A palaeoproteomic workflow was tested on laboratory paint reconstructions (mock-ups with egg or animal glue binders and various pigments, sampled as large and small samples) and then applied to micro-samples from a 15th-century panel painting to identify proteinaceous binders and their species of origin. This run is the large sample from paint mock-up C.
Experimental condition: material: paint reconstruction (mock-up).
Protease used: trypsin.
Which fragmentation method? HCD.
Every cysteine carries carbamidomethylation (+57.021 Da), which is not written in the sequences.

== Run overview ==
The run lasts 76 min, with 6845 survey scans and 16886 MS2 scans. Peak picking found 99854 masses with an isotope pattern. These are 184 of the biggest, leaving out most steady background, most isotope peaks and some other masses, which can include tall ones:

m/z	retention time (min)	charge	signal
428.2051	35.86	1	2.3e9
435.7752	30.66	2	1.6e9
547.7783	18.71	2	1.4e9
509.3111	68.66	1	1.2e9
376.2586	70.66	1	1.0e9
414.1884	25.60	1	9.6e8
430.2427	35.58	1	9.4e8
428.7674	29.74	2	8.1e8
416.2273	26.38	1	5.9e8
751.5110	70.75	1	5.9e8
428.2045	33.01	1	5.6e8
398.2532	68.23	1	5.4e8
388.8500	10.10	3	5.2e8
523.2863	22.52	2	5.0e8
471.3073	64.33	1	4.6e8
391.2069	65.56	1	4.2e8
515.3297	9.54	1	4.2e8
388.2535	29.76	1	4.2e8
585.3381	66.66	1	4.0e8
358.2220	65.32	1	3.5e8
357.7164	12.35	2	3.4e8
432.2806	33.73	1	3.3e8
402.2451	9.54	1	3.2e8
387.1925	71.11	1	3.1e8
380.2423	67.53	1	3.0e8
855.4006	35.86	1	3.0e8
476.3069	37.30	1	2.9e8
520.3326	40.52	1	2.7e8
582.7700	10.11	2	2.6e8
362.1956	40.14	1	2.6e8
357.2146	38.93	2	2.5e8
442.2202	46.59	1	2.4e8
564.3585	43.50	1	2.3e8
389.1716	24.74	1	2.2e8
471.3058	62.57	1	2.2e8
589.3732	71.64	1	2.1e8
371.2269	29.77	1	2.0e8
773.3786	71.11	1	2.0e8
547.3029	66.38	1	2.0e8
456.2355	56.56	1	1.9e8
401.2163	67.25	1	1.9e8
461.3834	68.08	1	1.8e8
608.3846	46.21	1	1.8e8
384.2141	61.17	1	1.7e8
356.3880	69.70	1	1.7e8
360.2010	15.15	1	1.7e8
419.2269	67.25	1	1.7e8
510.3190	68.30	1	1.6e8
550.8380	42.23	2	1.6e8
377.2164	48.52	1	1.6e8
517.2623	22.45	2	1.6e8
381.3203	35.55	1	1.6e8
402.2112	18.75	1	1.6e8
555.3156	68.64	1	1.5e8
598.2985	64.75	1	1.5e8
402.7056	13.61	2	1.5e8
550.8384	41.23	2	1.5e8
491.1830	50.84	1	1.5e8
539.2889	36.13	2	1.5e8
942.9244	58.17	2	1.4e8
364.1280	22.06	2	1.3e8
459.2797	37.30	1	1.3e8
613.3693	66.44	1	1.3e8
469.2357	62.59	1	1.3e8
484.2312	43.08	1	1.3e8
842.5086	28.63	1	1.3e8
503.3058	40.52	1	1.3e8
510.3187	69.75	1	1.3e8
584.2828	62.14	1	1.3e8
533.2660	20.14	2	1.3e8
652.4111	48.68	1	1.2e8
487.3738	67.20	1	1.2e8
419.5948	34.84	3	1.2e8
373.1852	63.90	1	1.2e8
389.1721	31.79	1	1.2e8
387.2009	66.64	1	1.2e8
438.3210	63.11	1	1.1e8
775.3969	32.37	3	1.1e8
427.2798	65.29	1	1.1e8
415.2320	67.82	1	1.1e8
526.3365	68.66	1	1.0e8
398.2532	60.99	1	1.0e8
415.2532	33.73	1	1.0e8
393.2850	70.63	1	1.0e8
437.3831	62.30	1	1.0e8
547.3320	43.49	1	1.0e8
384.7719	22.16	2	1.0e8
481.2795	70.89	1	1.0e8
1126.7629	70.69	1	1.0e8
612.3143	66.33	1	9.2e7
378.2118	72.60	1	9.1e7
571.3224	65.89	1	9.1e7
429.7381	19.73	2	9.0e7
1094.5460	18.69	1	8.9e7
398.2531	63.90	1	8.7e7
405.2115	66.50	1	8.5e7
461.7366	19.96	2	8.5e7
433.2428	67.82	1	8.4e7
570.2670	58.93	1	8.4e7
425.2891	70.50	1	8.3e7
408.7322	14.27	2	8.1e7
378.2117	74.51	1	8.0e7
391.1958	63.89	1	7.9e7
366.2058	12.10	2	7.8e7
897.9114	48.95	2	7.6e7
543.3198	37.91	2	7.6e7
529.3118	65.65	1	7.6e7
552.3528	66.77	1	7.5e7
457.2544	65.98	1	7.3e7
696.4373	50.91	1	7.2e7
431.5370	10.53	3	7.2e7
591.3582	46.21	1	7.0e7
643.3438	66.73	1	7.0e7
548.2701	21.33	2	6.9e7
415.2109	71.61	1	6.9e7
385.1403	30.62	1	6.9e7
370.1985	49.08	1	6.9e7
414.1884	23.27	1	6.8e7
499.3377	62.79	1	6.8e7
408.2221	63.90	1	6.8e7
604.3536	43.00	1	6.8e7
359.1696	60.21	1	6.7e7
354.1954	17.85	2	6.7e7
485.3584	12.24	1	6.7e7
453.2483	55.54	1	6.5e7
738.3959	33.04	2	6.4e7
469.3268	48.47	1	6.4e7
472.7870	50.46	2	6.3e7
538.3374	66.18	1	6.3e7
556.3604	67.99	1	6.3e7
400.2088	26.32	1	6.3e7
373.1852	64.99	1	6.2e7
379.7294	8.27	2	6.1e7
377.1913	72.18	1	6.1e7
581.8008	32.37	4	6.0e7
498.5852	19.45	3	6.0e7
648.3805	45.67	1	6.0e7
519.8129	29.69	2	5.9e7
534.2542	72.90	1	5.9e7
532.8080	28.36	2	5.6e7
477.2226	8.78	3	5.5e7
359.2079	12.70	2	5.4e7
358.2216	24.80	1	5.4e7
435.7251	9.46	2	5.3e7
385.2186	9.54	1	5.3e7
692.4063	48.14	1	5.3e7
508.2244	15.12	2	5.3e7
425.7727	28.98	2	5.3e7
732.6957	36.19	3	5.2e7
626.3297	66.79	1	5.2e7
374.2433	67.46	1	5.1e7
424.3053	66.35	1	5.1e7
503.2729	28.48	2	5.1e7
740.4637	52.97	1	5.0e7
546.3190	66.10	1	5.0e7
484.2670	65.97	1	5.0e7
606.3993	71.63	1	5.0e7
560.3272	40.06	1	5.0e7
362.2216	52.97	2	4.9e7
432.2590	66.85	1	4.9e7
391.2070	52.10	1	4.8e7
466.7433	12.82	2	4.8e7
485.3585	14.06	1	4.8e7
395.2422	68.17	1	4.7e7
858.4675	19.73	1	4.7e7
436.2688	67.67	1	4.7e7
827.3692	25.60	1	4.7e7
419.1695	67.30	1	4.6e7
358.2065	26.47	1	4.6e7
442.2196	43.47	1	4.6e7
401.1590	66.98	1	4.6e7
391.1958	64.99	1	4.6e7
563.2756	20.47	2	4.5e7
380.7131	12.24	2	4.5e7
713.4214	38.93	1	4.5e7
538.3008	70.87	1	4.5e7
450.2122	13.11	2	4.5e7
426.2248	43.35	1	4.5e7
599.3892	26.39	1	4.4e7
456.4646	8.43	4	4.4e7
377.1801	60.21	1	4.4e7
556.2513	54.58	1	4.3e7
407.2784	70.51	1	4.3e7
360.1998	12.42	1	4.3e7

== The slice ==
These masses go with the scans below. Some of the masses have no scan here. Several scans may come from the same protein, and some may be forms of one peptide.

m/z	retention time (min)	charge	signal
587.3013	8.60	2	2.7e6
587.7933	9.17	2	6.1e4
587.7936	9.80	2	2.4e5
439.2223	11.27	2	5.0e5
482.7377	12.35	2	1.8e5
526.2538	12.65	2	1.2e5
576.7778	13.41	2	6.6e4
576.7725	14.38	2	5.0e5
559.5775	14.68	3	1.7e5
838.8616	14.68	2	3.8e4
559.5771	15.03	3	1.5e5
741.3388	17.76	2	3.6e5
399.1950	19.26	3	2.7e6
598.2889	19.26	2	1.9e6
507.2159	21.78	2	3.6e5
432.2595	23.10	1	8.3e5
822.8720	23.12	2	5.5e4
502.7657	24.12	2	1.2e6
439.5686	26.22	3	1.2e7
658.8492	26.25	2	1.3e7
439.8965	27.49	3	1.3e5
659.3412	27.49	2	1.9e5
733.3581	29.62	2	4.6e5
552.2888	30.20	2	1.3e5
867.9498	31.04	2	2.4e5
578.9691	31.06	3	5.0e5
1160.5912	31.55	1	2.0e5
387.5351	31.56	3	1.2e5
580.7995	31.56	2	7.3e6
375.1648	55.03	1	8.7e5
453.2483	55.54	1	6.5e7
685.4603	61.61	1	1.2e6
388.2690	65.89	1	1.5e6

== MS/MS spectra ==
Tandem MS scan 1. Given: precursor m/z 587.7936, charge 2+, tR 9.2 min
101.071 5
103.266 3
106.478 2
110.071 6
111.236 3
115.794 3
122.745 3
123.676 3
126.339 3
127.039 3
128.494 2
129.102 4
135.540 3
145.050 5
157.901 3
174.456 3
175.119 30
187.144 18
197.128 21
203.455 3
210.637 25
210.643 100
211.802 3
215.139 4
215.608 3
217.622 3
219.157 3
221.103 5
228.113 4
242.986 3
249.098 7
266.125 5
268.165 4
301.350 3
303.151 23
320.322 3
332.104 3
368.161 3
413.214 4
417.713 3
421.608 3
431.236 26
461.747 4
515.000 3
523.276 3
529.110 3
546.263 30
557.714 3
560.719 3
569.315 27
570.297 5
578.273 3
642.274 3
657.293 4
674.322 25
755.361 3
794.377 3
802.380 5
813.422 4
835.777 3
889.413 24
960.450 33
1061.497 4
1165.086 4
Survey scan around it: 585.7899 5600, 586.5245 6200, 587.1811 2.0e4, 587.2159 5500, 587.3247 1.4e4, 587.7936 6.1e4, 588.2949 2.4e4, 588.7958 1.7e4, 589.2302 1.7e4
Best match: LTASQQN(+0.98)QQR 90% or LTASQQNQQ(+0.98)R 5%
Too few site-determining ions to place the modification firmly.
Peak identities for the leading candidate:
y1 175.119
y3 431.236
y4 546.263
y5 674.322
y6 802.380
y7 889.413
y8 960.450
y9 1061.497
b2 215.139
y5-NH3 657.293
b2-H2O 197.128
b3-H2O 268.165
a2 187.144
imm Q 101.071

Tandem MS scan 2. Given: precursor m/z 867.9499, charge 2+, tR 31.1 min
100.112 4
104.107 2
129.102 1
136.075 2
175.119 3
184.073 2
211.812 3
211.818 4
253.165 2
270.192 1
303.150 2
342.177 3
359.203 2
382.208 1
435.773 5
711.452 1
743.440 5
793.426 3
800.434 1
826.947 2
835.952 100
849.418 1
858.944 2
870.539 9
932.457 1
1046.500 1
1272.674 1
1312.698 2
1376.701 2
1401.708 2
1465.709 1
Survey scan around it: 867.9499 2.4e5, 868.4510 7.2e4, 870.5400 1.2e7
Best match: IREILNM(+15.99)AQYQPSR 90%
Peak identities:
y1 175.119
y3 359.203
y7 849.418
y12 1465.709
b2 270.192
b11 1376.701
y3-NH3 342.177
y8-CH4SO 932.457
y9-CH4SO 1046.500
y11-CH4SO 1272.674
y12-CH4SO 1401.708
b2-NH3 253.165
b3-NH3 382.208
b11-CH4SO 1312.698
p-CH4SO^2+ 835.952
p-H2O^2+ 858.944
imm Y 136.075

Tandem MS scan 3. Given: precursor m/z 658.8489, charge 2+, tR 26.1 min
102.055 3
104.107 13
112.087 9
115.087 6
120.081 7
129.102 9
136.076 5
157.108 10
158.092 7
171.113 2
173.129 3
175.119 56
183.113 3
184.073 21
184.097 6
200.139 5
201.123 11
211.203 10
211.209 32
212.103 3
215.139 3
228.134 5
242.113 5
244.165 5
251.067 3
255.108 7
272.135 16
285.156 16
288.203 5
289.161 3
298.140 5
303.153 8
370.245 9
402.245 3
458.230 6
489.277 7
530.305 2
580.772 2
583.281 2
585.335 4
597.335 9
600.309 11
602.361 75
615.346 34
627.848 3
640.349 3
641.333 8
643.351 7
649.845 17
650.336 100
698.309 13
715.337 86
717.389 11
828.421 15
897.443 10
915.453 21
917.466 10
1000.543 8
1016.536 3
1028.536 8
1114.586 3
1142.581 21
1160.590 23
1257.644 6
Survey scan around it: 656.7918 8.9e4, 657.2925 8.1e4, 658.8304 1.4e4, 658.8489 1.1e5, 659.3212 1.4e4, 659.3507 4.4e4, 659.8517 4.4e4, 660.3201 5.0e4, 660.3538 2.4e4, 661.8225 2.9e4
Best match: RGSVAEDISINR 99%
Peak identities:
y1 175.119
y2 289.161
y3 402.245
y4 489.277
y5 602.361
y6 717.389
y8 917.466
y9 1016.536
y11 1160.590
b6 600.309
b7 715.337
b8 828.421
b9 915.453
b9^2+ 458.230
b10 1028.536
b11 1142.581
y1-H2O 157.108
y1-NH3 158.092
y2-NH3 272.135
y5-NH3 585.335
b6-NH3 583.281
b7-NH3 698.309
b9-H2O 897.443
a10 1000.543
a11 1114.586
p-H2O^2+ 649.845
p-NH3^2+ 650.336
VA internal 171.113
IS-CO internal 173.129
IS-H2O internal 183.113
IN-CO internal 200.139
IS internal 201.123
IN internal 228.134
imm E 102.055
imm R-NH3 112.087

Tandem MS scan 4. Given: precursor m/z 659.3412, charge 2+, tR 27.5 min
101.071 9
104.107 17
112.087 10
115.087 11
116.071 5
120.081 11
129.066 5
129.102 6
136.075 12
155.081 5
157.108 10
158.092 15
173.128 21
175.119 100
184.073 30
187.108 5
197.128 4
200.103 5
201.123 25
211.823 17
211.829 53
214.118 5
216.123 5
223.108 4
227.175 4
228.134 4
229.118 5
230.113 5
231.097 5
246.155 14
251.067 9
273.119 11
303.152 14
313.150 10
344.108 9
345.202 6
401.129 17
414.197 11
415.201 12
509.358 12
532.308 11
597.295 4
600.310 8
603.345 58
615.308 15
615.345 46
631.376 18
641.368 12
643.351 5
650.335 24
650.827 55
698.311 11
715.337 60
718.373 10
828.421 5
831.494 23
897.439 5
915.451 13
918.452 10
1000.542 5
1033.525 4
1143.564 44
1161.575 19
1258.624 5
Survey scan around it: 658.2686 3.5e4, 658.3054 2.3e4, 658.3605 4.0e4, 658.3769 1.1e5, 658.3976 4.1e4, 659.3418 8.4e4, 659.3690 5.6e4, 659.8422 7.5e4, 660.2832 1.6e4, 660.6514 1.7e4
Against scan 3, this peptide measures about 0.98 Da heavier. The peaks in common include that scan's b6, b7, b8, b9 and y1. Moved by the same mass: scan 3's b11 to 1143.564, y5 to 603.345, y6 to 718.373, y8 to 918.452, y11 to 1161.575.
Best match: RGSVAEDISIN(+0.98)R 99%
Peak identities:
y1 175.119
y5 603.345
y6 718.373
y8 918.452
y11 1161.575
b6 600.310
b7 715.337
b8 828.421
b9 915.451
b11 1143.564
y1-H2O 157.108
y1-NH3 158.092
y2-NH3 273.119
b7-NH3 698.311
b9-H2O 897.439
p-H2O^2+ 650.335
p-NH3^2+ 650.827
IS-CO internal 173.128
SV internal 187.108
IS internal 201.123
DI internal 229.118
imm R-NH3 112.087

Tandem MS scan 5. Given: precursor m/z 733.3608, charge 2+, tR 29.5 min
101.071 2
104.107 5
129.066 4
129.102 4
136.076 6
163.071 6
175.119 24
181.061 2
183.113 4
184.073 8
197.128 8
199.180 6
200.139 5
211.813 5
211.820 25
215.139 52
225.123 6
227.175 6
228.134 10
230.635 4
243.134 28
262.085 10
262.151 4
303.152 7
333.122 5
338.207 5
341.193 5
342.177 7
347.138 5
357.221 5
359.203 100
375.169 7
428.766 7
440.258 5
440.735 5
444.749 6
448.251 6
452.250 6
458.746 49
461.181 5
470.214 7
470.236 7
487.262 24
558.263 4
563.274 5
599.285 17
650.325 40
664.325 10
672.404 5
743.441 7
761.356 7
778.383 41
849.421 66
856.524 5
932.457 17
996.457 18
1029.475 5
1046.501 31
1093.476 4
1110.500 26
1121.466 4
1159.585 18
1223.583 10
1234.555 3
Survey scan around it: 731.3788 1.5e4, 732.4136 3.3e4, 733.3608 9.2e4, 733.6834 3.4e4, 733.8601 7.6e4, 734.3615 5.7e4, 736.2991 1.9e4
Against scan 2, this peptide measures about 269.18 Da lighter. Shared peaks include that scan's y1, y3 and y7.
Best match: EILNM(+15.99)AQYQPSR 99%
Peak identities:
y1 175.119
y2 262.151
y3 359.203
y4 487.262
y5 650.325
y6 778.383
y7 849.421
y8 996.457
y9 1110.500
y10 1223.583
b2 243.134
y3-H2O 341.193
y3-NH3 342.177
y4-NH3 470.236
y6-NH3 761.356
y8-CH4SO 932.457
y9-CH4SO 1046.501
y9-NH3 1093.476
y10-CH4SO 1159.585
b2-H2O 225.123
b3-H2O 338.207
b4-H2O 452.250
b5-H2O 599.285
a2 215.139
IL-CO internal 199.180
LN-CO internal 200.139
IL internal 227.175
LN internal 228.134
NM(+15.99) internal 262.085
NM(+15.99)A internal 333.122
M(+15.99)AQ internal 347.138
LNM(+15.99) internal 375.169
NM(+15.99)AQ internal 461.181
imm Q 101.071
imm Y 136.076

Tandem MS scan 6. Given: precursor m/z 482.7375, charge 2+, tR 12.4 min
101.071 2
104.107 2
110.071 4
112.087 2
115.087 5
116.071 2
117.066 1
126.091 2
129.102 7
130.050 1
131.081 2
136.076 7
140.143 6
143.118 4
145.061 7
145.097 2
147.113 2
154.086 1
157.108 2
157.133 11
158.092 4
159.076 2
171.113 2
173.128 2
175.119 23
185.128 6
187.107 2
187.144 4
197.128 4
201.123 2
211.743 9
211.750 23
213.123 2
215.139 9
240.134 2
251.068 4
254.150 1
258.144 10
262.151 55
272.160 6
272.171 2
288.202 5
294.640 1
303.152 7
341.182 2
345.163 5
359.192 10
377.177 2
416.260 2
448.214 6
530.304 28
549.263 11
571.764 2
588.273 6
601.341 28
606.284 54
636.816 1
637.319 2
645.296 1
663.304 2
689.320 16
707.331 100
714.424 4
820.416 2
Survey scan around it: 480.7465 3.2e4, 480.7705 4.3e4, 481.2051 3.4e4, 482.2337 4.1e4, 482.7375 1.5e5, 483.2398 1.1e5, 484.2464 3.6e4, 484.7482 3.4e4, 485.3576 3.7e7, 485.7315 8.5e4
Best match: SGITGTADSR 99%
Peak identities:
y1 175.119
y2 262.151
y3 377.177
y4 448.214
y5 549.263
y6 606.284
y7 707.331
y8 820.416
b2 145.061
b3 258.144
b4 359.192
y1-H2O 157.108
y1-NH3 158.092
y6-H2O 588.273
y6-H2O^2+ 294.640
y7-H2O 689.320
y7-H2O^2+ 345.163
b3-H2O 240.134
b4-H2O 341.182
a2 117.066
TG-CO internal 131.081
GI-CO internal 143.118
TG internal 159.076
GI internal 171.113
IT-CO internal 187.144
IT-H2O internal 197.128
IT internal 215.139
GIT-H2O internal 254.150
GIT internal 272.160
imm R-NH3 112.087

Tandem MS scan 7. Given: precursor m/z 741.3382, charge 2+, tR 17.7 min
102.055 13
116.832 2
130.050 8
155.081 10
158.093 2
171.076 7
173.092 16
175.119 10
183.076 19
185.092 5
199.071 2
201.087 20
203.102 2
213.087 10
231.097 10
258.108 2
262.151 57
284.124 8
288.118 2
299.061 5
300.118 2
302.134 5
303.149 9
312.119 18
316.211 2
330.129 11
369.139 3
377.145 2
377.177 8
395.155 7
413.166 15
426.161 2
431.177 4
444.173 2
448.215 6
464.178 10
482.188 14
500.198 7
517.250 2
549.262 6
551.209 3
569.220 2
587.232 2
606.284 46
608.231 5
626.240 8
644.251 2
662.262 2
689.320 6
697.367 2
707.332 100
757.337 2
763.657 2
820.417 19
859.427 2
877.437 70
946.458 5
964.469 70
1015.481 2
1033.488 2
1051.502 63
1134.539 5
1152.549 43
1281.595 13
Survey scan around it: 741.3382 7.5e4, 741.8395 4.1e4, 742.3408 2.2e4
Relative to scan 6, the neutral mass is about 517.20 Da heavier. Recurring here: scan 6's y1, y2, y3, y4, y5, y6, y7 and y8. Shifted by that mass: that scan's b2 to 662.262 (b7 here).
Best match: EAETSSGITGTADSR 99%
Peak identities:
y1 175.119
y2 262.151
y3 377.177
y4 448.215
y5 549.262
y6 606.284
y7 707.332
y8 820.417
y9 877.437
y10 964.469
y11 1051.502
y12 1152.549
y13 1281.595
b2 201.087
b3 330.129
b4 431.177
b7 662.262
y1-NH3 158.093
y7-H2O 689.320
y9-H2O 859.427
y10-H2O 946.458
y11-H2O 1033.488
y11-H2O^2+ 517.250
y12-H2O 1134.539
b2-H2O 183.076
b3-H2O 312.119
b4-H2O 413.166
b5-H2O 500.198
b6-H2O 587.232
b7-H2O 644.251
b8-H2O 757.337
a1 102.055
a2 173.092
a3 302.134
ET-CO internal 203.102
ET-H2O internal 213.087
ET internal 231.097
TAD internal 288.118

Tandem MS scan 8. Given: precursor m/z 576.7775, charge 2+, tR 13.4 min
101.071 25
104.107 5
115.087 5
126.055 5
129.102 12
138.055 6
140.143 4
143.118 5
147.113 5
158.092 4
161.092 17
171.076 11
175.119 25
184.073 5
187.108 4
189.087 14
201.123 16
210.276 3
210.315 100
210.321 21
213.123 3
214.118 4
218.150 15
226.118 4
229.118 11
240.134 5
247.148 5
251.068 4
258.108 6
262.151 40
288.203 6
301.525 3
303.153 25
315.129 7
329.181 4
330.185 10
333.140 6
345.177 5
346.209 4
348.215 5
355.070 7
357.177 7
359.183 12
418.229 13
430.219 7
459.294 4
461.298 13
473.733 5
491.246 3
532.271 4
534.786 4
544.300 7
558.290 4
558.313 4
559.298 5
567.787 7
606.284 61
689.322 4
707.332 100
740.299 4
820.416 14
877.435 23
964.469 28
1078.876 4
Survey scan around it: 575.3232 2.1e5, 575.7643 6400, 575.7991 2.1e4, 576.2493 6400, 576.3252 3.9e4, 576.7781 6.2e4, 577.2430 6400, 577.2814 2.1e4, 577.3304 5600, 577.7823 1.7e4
Against scan 6, this peptide measures about 188.08 Da heavier. Shared peaks include scan 6's y1, y2, y6, y7 and y8. Shifted by that mass: that scan's b2 to 333.140 (b4 here).
Best match: TSSGITGTADSR 99%
Peak identities:
y1 175.119
y2 262.151
y6 606.284
y7 707.332
y8 820.416
y9 877.435
y10 964.469
b2 189.087
b4 333.140
y1-NH3 158.092
y7-H2O 689.322
y9-H2O^2+ 430.219
y10-H2O^2+ 473.733
b2-H2O 171.076
b3-H2O 258.108
b4-H2O 315.129
a2 161.092
GITG internal 329.181
SSGI internal 345.177

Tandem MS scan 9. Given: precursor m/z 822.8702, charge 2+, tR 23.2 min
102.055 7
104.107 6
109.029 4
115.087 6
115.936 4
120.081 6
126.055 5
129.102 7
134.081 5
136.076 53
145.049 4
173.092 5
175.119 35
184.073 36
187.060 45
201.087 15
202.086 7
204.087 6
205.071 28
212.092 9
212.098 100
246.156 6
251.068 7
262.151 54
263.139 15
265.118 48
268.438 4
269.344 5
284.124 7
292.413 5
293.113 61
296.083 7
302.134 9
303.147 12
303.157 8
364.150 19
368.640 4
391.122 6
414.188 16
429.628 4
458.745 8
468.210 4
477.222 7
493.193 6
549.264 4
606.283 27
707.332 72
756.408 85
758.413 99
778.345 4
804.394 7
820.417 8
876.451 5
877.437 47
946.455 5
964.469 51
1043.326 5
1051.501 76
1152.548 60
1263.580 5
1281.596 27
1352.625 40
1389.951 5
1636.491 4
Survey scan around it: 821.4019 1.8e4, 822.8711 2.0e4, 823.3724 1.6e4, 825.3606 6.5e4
Compared with scan 7, this peptide measures about 163.06 Da heavier. Recurring here: that scan's y6, y7, y8, y9, y10, y11, y12 and y13. Moved by the same mass: that scan's b2 to 364.150 (b3 here), b3 to 493.193 (b4 here).
Best match: YEAETSSGITGTADSR 99%
Peak identities:
y1 175.119
y2 262.151
y5 549.264
y6 606.283
y7 707.332
y8 820.417
y9 877.437
y10 964.469
y11 1051.501
y12 1152.548
y13 1281.596
y14 1352.625
b2 293.113
b3 364.150
b4 493.193
y10-H2O 946.455
y13-H2O 1263.580
a2 265.118
TA internal 173.092
EA internal 201.087
AET-H2O internal 284.124
AET internal 302.134
imm E 102.055
imm Y 136.076

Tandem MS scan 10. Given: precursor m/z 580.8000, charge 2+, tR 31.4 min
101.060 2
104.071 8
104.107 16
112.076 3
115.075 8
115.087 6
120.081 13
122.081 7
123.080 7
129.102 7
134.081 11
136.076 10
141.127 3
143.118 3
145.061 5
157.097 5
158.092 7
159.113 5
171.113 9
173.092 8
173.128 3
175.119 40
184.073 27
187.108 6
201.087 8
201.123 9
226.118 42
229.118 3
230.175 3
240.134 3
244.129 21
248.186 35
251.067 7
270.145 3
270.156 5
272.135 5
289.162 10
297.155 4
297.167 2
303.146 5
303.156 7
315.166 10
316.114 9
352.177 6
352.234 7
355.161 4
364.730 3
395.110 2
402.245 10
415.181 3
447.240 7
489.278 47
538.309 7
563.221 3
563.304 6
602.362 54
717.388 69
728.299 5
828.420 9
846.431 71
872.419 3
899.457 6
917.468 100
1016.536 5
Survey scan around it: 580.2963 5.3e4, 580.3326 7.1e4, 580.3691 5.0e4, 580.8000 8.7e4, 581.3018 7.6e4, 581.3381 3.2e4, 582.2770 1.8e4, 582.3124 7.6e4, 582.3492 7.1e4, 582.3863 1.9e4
Relative to scan 3, this peptide measures about 156.10 Da lighter. The peaks in common include scan 3's y1, y2, y3, y4, y5, y6, y8 and y9.
Best match: GSVAEDISINR 99%
Peak identities:
y1 175.119
y2 289.162
y3 402.245
y4 489.278
y5 602.362
y6 717.388
y7 846.431
y8 917.468
y9 1016.536
b2 145.061
b3 244.129
b4 315.166
y1-NH3 158.092
y2-NH3 272.135
y7-H2O 828.420
y8-H2O 899.457
b3-H2O 226.118
b4-H2O 297.155
VA-CO internal 143.118
SV-CO internal 159.113
VA internal 171.113
AE-CO internal 173.092
IS-CO internal 173.128
SV internal 187.108
AE internal 201.087
IS internal 201.123
DI internal 229.118
AED internal 316.114
VAED internal 415.181

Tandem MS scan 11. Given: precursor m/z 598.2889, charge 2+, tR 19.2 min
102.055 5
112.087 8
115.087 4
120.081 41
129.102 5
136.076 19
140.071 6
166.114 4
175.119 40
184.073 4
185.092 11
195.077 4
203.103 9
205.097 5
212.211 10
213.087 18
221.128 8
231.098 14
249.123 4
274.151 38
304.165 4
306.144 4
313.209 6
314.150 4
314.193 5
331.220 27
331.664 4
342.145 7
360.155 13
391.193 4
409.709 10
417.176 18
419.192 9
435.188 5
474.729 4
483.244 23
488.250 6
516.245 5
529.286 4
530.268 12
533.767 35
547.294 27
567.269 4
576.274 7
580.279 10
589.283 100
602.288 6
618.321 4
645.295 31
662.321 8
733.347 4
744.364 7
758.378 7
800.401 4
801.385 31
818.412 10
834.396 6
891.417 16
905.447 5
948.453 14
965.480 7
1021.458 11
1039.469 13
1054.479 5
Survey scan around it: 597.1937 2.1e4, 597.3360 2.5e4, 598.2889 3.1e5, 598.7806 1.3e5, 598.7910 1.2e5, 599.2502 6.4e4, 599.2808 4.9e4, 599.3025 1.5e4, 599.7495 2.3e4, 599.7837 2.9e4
Best match: ETFGVDSERR 99%
Peak identities:
y1 175.119
y2 331.220
y4 547.294
y5 662.321
y5^2+ 331.664
y7 818.412
y7^2+ 409.709
y8 965.480
y8^2+ 483.244
y9^2+ 533.767
b2 231.098
b4 435.188
b9 1021.458
y2-H2O 313.209
y2-NH3 314.193
y4-H2O 529.286
y4-NH3 530.268
y5-NH3 645.295
y6-NH3 744.364
y7-H2O 800.401
y7-NH3 801.385
y8-NH3 948.453
y8-NH3^2+ 474.729
b2-H2O 213.087
b3-H2O 360.155
b4-H2O 417.176
b5-H2O 516.245
a1 102.055
a2 203.103
p-H2O^2+ 589.283
FG internal 205.097
TF-CO internal 221.128
TF internal 249.123
FGV internal 304.165
TFG internal 306.144
FGVD internal 419.192
imm R-NH3 112.087
imm F 120.081

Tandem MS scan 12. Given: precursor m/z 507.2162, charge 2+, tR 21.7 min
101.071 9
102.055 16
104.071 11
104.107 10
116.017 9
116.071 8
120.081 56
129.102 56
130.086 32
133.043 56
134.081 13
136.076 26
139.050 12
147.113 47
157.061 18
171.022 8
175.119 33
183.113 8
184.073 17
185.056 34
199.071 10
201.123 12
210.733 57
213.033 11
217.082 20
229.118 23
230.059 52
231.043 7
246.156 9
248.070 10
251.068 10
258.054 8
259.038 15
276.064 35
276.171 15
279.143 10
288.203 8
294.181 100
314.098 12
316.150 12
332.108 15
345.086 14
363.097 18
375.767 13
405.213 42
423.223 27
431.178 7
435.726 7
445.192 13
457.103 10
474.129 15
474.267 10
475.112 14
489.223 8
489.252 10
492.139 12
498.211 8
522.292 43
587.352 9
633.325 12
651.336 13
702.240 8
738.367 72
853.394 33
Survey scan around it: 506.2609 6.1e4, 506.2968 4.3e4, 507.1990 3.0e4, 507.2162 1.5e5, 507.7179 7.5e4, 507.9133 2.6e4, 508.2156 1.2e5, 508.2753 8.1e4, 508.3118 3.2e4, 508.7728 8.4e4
Best match: CDSEVEFK 99%
Peak identities:
y1 147.113
y2 294.181
y3 423.223
y4 522.292
y5 651.336
y6 738.367
y7 853.394
b2 276.064
b3 363.097
b4 492.139
y1-H2O 129.102
y1-NH3 130.086
y2-H2O 276.171
y3-H2O 405.213
y5-H2O 633.325
b2-H2O 258.054
b3-H2O 345.086
b4-H2O 474.129
b6-H2O 702.240
a1 133.043
a2 248.070
p-H2O^2+ 498.211
SE-H2O internal 199.071
EV-CO internal 201.123
SE internal 217.082
EV internal 229.118
DSE-H2O internal 314.098
SEV internal 316.150
DSE internal 332.108
DSEV internal 431.178
SEVE internal 445.192
imm E 102.055
imm F 120.081

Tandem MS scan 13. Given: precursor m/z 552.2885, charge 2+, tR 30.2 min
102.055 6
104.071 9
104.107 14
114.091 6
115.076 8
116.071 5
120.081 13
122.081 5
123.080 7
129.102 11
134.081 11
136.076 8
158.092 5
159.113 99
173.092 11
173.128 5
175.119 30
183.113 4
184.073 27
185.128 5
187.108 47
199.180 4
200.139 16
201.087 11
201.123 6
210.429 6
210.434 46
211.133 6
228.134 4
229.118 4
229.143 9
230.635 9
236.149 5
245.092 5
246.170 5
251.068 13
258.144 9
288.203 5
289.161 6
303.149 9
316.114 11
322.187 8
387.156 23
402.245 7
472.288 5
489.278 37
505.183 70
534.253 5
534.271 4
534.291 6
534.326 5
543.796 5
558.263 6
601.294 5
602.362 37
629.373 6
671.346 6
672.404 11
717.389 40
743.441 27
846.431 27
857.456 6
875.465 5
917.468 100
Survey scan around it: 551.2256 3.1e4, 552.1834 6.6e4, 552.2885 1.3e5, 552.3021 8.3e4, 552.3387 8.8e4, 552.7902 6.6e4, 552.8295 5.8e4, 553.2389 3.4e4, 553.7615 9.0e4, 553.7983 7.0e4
Compared with scan 10, this peptide measures about 57.02 Da lighter. The peaks in common include that scan's y1, y2, y3, y4, y5, y6, y7 and y8. Moved by the same mass: scan 10's b3 to 187.108 (b2 here), b4 to 258.144 (b3 here).
Best match: SVAEDISINR 99%
Peak identities:
y1 175.119
y2 289.161
y3 402.245
y4 489.278
y5 602.362
y6 717.389
y7 846.431
y8 917.468
b2 187.108
b3 258.144
y1-NH3 158.092
a2 159.113
AE-CO internal 173.092
IS-CO internal 173.128
IS-H2O internal 183.113
IN-CO internal 200.139
AE internal 201.087
IS internal 201.123
IN internal 228.134
DI internal 229.118
AED internal 316.114
imm E 102.055

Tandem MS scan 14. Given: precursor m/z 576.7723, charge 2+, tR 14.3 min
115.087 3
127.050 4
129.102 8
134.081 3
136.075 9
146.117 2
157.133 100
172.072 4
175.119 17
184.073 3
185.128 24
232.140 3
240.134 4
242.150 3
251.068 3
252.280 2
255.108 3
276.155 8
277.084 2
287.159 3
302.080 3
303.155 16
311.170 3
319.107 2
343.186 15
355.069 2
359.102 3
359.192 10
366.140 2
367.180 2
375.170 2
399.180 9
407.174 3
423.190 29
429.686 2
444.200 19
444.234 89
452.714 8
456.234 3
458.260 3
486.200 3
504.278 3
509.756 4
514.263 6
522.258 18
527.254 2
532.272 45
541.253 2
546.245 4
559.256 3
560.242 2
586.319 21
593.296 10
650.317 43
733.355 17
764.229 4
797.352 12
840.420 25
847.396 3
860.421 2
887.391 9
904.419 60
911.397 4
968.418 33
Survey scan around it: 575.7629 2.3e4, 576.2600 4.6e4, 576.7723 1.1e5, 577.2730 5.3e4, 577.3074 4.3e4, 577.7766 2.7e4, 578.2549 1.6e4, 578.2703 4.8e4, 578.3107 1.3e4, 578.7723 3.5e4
Best match: AIGNM(+15.99)GAVM(+15.99)EK 99%
Peak identities:
y2 276.155
y3 423.190
y4 522.258
y5 593.296
y6 650.317
y7 797.352
y7^2+ 399.180
y8 911.397
y9 968.418
y10^2+ 541.253
b2 185.128
b3 242.150
y1-H2O 129.102
y3-CH4SO 359.192
y4-CH4SO 458.260
y6-CH4SO 586.319
y7-CH4SO 733.355
y7-CH4SO^2+ 367.180
y8-CH4SO 847.396
y9-CH4SO 904.419
b5-NH3 486.200
a2 157.133
GNM(+15.99) internal 319.107
M(+15.99)GAV internal 375.170

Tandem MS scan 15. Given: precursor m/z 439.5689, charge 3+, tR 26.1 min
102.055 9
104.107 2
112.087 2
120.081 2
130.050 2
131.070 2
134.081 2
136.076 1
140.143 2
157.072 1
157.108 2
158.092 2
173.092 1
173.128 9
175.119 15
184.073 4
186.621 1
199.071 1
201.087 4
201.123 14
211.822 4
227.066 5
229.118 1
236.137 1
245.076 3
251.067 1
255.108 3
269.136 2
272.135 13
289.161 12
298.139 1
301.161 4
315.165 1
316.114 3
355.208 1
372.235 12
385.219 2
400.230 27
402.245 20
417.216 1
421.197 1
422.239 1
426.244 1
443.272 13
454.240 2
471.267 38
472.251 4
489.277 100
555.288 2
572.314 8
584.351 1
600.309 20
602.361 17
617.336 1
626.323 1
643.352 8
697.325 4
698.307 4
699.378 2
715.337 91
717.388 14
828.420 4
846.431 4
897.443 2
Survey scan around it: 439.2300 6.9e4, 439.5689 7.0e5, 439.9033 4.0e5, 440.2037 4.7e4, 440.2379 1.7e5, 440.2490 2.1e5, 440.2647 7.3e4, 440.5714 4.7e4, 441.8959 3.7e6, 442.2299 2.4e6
The same neutral mass as scan 3, at another charge and at about the same time. The peaks in common include that scan's b7, b8, y1, y2, y3, y4, y5 and y6.
Best match: RGSVAEDISINR 99%
Peak identities:
y1 175.119
y2 289.161
y3 402.245
y4 489.277
y5 602.361
y6 717.388
y7 846.431
b3 301.161
b4 400.230
b5 471.267
b5^2+ 236.137
b6 600.309
b7 715.337
b8 828.420
y1-H2O 157.108
y1-NH3 158.092
y2-NH3 272.135
y3-NH3 385.219
y4-NH3 472.251
y5-H2O 584.351
y6-H2O 699.378
b5-NH3 454.240
b7-H2O 697.325
b7-NH3 698.307
b9-H2O 897.443
a4 372.235
a5 443.272
a6 572.314
AE-CO internal 173.092
IS-CO internal 173.128
AE internal 201.087
IS internal 201.123
ED-H2O internal 227.066
DI internal 229.118
ED internal 245.076
SIN internal 315.165
AED internal 316.114
imm E 102.055
imm R-NH3 112.087

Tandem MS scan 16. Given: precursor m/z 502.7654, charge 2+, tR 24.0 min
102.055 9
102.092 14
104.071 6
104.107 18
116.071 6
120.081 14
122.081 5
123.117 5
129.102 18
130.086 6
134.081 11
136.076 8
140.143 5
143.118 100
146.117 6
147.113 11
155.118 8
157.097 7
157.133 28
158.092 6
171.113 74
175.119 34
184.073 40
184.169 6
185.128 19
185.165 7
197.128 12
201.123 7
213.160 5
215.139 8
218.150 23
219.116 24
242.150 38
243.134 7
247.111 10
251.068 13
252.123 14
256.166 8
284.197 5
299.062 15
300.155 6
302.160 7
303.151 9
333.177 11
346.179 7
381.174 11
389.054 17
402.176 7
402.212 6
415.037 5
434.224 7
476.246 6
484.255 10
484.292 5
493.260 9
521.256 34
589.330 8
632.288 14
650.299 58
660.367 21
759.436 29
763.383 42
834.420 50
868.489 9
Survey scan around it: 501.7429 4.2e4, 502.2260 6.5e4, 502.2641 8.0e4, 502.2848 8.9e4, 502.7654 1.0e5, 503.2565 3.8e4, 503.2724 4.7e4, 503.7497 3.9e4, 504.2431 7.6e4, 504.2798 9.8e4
Best match: GLALESTDAK 99%
Peak identities:
y1 147.113
y2 218.150
y3 333.177
y4 434.224
y5 521.256
y6 650.299
y7 763.383
y8 834.420
b2 171.113
b3 242.150
y1-H2O 129.102
y1-NH3 130.086
y2-NH3 201.123
y6-H2O 632.288
a2 143.118
LA-CO internal 157.133
LA internal 185.128
LE-CO internal 215.139
LE internal 243.134
imm E 102.055

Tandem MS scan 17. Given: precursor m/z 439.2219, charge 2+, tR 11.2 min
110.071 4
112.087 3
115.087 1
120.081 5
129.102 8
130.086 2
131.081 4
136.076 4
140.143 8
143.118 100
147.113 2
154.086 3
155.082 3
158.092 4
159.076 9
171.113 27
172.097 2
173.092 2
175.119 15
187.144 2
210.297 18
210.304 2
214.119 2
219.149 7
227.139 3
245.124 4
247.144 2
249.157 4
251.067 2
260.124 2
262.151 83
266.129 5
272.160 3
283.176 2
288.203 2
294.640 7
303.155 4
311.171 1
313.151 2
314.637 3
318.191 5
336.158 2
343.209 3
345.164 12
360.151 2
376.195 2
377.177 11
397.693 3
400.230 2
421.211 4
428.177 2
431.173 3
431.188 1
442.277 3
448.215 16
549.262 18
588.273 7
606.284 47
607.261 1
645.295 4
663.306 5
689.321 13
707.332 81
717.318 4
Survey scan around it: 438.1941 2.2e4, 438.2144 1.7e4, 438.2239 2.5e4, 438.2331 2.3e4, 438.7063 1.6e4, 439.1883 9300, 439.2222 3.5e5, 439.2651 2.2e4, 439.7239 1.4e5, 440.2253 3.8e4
Relative to scan 6, this peptide measures about 87.03 Da lighter. The peaks in common include scan 6's y1, y2, y3, y4, y5, y6 and y7. Shifted by that mass: scan 6's b3 to 171.113 (b2 here), b4 to 272.160 (b3 here).
Best match: GITGTADSR 99%
Peak identities:
y1 175.119
y2 262.151
y3 377.177
y4 448.215
y5 549.262
y6 606.284
y7 707.332
b2 171.113
b3 272.160
y1-NH3 158.092
y2-NH3 245.124
y3-NH3 360.151
y4-NH3 431.188
y5-H2O^2+ 266.129
y6-H2O 588.273
y6-H2O^2+ 294.640
y7-H2O 689.321
y7-H2O^2+ 345.164
b4-H2O 311.171
a2 143.118
TG-CO internal 131.081
TA-H2O internal 155.082
TG internal 159.076
TA internal 173.092
TGT internal 260.124
imm R-NH3 112.087

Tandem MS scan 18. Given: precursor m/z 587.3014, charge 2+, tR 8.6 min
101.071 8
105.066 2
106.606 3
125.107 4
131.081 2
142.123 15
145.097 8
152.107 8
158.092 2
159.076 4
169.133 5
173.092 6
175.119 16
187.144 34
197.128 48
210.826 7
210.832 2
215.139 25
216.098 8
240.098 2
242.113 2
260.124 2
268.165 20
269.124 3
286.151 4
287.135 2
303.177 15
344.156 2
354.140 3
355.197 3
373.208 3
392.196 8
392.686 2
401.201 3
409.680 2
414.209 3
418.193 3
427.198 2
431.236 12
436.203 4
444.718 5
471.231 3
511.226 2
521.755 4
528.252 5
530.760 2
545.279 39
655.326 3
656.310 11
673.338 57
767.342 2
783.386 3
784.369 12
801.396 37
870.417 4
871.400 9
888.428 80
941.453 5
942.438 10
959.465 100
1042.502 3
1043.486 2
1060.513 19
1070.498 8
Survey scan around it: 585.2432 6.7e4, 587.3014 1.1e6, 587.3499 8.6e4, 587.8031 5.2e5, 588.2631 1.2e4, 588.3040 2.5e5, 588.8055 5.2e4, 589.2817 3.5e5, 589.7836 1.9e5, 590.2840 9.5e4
Compared with scan 1, this peptide measures about 0.98 Da lighter. The peaks in common include scan 1's b2, y1 and y3. Shifted by that mass: scan 1's y4 to 545.279, y5 to 673.338, y6 to 801.396, y7 to 888.428, y8 to 959.465.
Best match: LTASQQNQQR 99%
Peak identities:
y1 175.119
y2 303.177
y3 431.236
y4 545.279
y5 673.338
y6 801.396
y6^2+ 401.201
y7 888.428
y7^2+ 444.718
y8 959.465
y9 1060.513
y9^2+ 530.760
b2 215.139
b4 373.208
y1-NH3 158.092
y2-NH3 286.151
y3-NH3 414.209
y4-NH3 528.252
y5-NH3 656.310
y6-NH3 784.369
y6-NH3^2+ 392.686
y7-H2O 870.417
y7-NH3 871.400
y7-NH3^2+ 436.203
y8-H2O 941.453
y8-NH3 942.438
y8-H2O^2+ 471.231
y9-H2O 1042.502
y9-NH3 1043.486
y9-H2O^2+ 521.755
b2-H2O 197.128
b3-H2O 268.165
b4-H2O 355.197
a2 187.144
AS-CO internal 131.081
TA-CO internal 145.097
AS internal 159.076
TA internal 173.092
SQ internal 216.098
TAS-H2O internal 242.113
TAS internal 260.124
ASQ-H2O internal 269.124
ASQ internal 287.135
SQQ internal 344.156
imm Q 101.071

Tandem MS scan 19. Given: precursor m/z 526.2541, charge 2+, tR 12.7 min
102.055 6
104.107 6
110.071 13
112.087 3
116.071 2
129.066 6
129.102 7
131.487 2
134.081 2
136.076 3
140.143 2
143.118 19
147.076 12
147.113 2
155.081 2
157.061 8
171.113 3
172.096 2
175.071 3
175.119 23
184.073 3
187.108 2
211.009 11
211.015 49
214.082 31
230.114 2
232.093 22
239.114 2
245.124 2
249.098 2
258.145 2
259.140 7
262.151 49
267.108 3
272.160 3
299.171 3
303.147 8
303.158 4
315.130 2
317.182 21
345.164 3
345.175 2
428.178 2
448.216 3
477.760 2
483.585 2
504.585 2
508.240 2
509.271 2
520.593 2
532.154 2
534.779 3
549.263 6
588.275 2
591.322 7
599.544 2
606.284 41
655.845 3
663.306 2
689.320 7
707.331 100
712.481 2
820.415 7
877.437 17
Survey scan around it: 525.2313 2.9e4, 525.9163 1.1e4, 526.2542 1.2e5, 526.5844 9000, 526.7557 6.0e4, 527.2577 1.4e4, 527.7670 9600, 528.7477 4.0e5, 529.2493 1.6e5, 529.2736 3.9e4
Against scan 6, the neutral mass is about 87.03 Da heavier. Shared peaks include that scan's y1, y2, y4, y5, y6, y7 and y8. Shifted by that mass: scan 6's b2 to 232.093 (b3 here), b3 to 345.175 (b4 here).
Best match: SSGITGTADSR 99%
Peak identities:
y1 175.119
y2 262.151
y4 448.216
y5 549.263
y6 606.284
y7 707.331
y8 820.415
y9 877.437
b2 175.071
b3 232.093
b4 345.175
y2-NH3 245.124
y6-H2O 588.275
y7-H2O 689.320
y7-H2O^2+ 345.164
b2-H2O 157.061
b3-H2O 214.082
a2 147.076
a4 317.182
GI-CO internal 143.118
GI internal 171.113
GTA internal 230.114
SGI internal 258.145
GIT internal 272.160
imm R-NH3 112.087

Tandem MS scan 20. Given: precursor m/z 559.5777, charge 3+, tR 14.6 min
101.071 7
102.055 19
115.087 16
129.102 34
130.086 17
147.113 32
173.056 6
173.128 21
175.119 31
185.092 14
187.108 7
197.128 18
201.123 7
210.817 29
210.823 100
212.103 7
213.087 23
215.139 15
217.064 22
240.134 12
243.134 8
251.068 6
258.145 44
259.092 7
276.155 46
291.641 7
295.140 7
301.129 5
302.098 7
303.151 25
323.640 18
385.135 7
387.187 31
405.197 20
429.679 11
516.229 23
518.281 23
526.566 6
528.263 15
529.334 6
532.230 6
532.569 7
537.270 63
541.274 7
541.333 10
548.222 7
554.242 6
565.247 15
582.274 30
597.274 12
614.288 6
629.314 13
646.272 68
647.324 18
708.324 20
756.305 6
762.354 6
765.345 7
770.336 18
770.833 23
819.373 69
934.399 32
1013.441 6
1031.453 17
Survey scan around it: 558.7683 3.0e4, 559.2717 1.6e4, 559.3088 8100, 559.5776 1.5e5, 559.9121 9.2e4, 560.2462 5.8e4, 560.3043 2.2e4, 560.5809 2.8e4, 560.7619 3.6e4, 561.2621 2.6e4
Best match: M(+15.99)NNRNPDGDELEEK 99%
Peak identities:
y1 147.113
y2 276.155
y3 405.197
y4 518.281
y5 647.324
y6 762.354
y7 819.373
y8 934.399
y9 1031.453
y9^2+ 516.229
y12^2+ 708.324
y13^2+ 765.345
b4 532.230
b5 646.272
b5^2+ 323.640
b7^2+ 429.679
y1-H2O 129.102
y1-NH3 130.086
y2-H2O 258.145
y3-H2O 387.187
y5-H2O 629.314
y9-H2O 1013.441
b5-CH4SO 582.274
DG internal 173.056
PD-CO internal 185.092
NP internal 212.103
PD internal 213.087
EL-CO internal 215.139
EL internal 243.134
EE internal 259.092
GDE internal 302.098
PDGD internal 385.135
imm E 102.055

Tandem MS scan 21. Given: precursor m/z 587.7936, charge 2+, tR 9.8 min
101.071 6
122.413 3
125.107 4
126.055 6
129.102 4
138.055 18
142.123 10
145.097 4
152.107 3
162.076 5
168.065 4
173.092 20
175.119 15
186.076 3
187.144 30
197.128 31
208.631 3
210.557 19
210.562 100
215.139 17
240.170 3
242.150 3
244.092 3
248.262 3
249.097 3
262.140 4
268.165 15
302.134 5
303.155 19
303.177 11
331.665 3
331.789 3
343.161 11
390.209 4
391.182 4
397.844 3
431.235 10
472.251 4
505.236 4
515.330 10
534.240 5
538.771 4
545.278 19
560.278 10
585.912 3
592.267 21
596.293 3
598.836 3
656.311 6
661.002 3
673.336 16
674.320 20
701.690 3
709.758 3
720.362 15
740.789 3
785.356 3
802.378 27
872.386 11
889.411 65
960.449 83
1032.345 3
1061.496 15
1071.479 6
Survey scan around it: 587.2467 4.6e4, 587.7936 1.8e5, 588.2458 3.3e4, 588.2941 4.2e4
The same precursor as scan 1. A modification may sit on another residue here, which would move the fragments between the two sites. Shared peaks include that scan's b2, y1, y3, y5, y6, y7, y8 and y9.
Best match: LTASQQ(+0.98)NQQR 55% or LTASQ(+0.98)QNQQR 40%
Too few site-determining ions to place the modification firmly.
Peak identities for the leading candidate:
y1 175.119
y2 303.177
y3 431.235
y4 545.278
y5 674.320
y6 802.378
y7 889.411
y8 960.449
y9 1061.496
b2 215.139
y6-NH3 785.356
y7-NH3 872.386
b2-H2O 197.128
b3-H2O 268.165
a2 187.144
TA-CO internal 145.097
TA internal 173.092
Q(+0.98)N internal 244.092
imm Q 101.071

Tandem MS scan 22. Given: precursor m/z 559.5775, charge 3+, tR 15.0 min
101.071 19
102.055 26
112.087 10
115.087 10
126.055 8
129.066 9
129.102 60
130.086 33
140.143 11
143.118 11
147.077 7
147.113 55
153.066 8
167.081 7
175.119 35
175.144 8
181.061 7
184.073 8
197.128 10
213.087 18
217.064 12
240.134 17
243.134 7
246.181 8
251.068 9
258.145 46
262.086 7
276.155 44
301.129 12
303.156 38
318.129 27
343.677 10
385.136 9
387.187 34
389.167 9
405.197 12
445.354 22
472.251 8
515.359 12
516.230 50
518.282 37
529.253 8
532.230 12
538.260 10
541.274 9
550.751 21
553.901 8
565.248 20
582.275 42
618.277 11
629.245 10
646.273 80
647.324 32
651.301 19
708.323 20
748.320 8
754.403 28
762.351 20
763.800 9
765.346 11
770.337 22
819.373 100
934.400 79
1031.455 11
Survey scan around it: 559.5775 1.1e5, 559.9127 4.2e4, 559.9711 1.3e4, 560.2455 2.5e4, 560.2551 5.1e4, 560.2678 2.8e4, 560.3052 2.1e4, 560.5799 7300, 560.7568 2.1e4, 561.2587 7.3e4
Same precursor as scan 20 and at about the same time. The peaks in common include that scan's y5, y6, y7, y8, y9, y9^2+, y12^2+ and y13^2+.
Best match: M(+15.99)NNRNPDGDELEEK 99%
Peak identities:
y1 147.113
y2 276.155
y3 405.197
y4 518.282
y5 647.324
y6 762.351
y7 819.373
y8 934.400
y9 1031.455
y9^2+ 516.230
y11^2+ 651.301
y12^2+ 708.323
y13^2+ 765.346
b2 262.086
b4 532.230
b5 646.273
y1-H2O 129.102
y1-NH3 130.086
y2-H2O 258.145
y3-H2O 387.187
b5-CH4SO 582.275
b5-NH3 629.245
a5 618.277
p-NH3^3+ 553.901
PD internal 213.087
EL internal 243.134
PDGD internal 385.136
imm E 102.055
imm R-NH3 112.087

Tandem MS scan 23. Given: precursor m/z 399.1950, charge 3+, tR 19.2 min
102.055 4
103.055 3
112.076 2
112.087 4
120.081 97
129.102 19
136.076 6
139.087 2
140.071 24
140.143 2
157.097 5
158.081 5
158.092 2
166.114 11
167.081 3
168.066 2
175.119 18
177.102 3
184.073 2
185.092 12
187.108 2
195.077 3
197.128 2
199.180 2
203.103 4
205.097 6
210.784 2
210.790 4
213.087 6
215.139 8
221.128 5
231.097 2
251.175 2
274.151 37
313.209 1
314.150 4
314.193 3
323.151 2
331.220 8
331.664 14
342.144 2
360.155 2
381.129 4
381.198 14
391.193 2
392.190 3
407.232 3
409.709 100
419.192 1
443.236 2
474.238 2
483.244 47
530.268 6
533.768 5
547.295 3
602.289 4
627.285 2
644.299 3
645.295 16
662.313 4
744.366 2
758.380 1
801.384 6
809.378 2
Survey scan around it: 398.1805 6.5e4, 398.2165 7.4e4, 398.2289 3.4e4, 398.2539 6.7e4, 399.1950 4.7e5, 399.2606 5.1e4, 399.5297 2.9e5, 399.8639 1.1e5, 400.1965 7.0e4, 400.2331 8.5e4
Same neutral mass as scan 11, in a different charge state and at about the same time. Shared peaks include scan 11's b2, y1, y2, y4, y5^2+, y7^2+, y8^2+ and y9^2+.
Best match: ETFGVDSERR 99%
Peak identities:
y1 175.119
y2 331.220
y2^2+ 166.114
y4 547.295
y4^2+ 274.151
y5^2+ 331.664
y6^2+ 381.198
y7^2+ 409.709
y8^2+ 483.244
y9^2+ 533.768
b2 231.097
y1-NH3 158.092
y2-H2O 313.209
y2-NH3 314.193
y3-NH3 443.236
y4-NH3 530.268
y5-NH3 645.295
y5-NH3^2+ 323.151
y6-NH3 744.366
y7-NH3 801.384
y8-H2O^2+ 474.238
b2-H2O 213.087
b3-H2O 360.155
a1 102.055
a2 203.103
GV-CO internal 129.102
GV internal 157.097
FG-CO internal 177.102
FG internal 205.097
FGVD internal 419.192
imm R-NH3 112.087
imm F 120.081

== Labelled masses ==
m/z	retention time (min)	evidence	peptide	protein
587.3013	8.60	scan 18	LTASQQNQQR	APOB
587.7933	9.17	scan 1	LTASQQN(+0.98)QQR (site uncertain)	APOB
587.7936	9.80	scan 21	LTASQQ(+0.98)NQQR (site uncertain)	APOB
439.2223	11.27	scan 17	GITGTADSR	APOB
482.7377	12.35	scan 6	SGITGTADSR	APOB
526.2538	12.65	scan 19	SSGITGTADSR	APOB
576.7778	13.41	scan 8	TSSGITGTADSR	APOB
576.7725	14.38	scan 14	AIGNM(+15.99)GAVM(+15.99)EK	APOB
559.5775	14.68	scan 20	M(+15.99)NNRNPDGDELEEK	APOB
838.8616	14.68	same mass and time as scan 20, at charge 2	M(+15.99)NNRNPDGDELEEK	APOB
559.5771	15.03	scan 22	M(+15.99)NNRNPDGDELEEK	APOB
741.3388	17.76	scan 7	EAETSSGITGTADSR	APOB
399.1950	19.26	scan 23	ETFGVDSERR	APOB
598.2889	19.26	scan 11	ETFGVDSERR	APOB
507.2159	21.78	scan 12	CDSEVEFK	APOB
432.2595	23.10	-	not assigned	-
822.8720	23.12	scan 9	YEAETSSGITGTADSR	APOB
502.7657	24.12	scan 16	GLALESTDAK	APOB
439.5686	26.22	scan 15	RGSVAEDISINR	APOB
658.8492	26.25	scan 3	RGSVAEDISINR	APOB
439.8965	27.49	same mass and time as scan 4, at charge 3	RGSVAEDISIN(+0.98)R	APOB
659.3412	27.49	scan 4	RGSVAEDISIN(+0.98)R	APOB
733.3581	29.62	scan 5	EILNM(+15.99)AQYQPSR	APOB
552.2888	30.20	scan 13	SVAEDISINR	APOB
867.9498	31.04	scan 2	IREILNM(+15.99)AQYQPSR	APOB
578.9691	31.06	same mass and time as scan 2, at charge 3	IREILNM(+15.99)AQYQPSR	APOB
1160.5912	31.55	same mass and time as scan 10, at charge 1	GSVAEDISINR	APOB
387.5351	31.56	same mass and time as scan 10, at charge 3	GSVAEDISINR	APOB
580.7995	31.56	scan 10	GSVAEDISINR	APOB
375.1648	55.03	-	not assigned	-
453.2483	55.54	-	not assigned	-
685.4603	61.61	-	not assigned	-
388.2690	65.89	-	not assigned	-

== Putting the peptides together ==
- Scans 1, 2, 3, 4, 5, 6, 7, 8, 9, 10, 11, 12, 13, 14, 15, 16, 17, 18, 19, 20, 21, 22 and 23: 17 peptides of Apolipoprotein B (APOB, A0A8V0XV56, Gallus gallus). These scans cover residues 48-63, 93-102, 178-185, 188-199, 286-309, 327-336, 418-431 and 483-493 of its 4631 residues.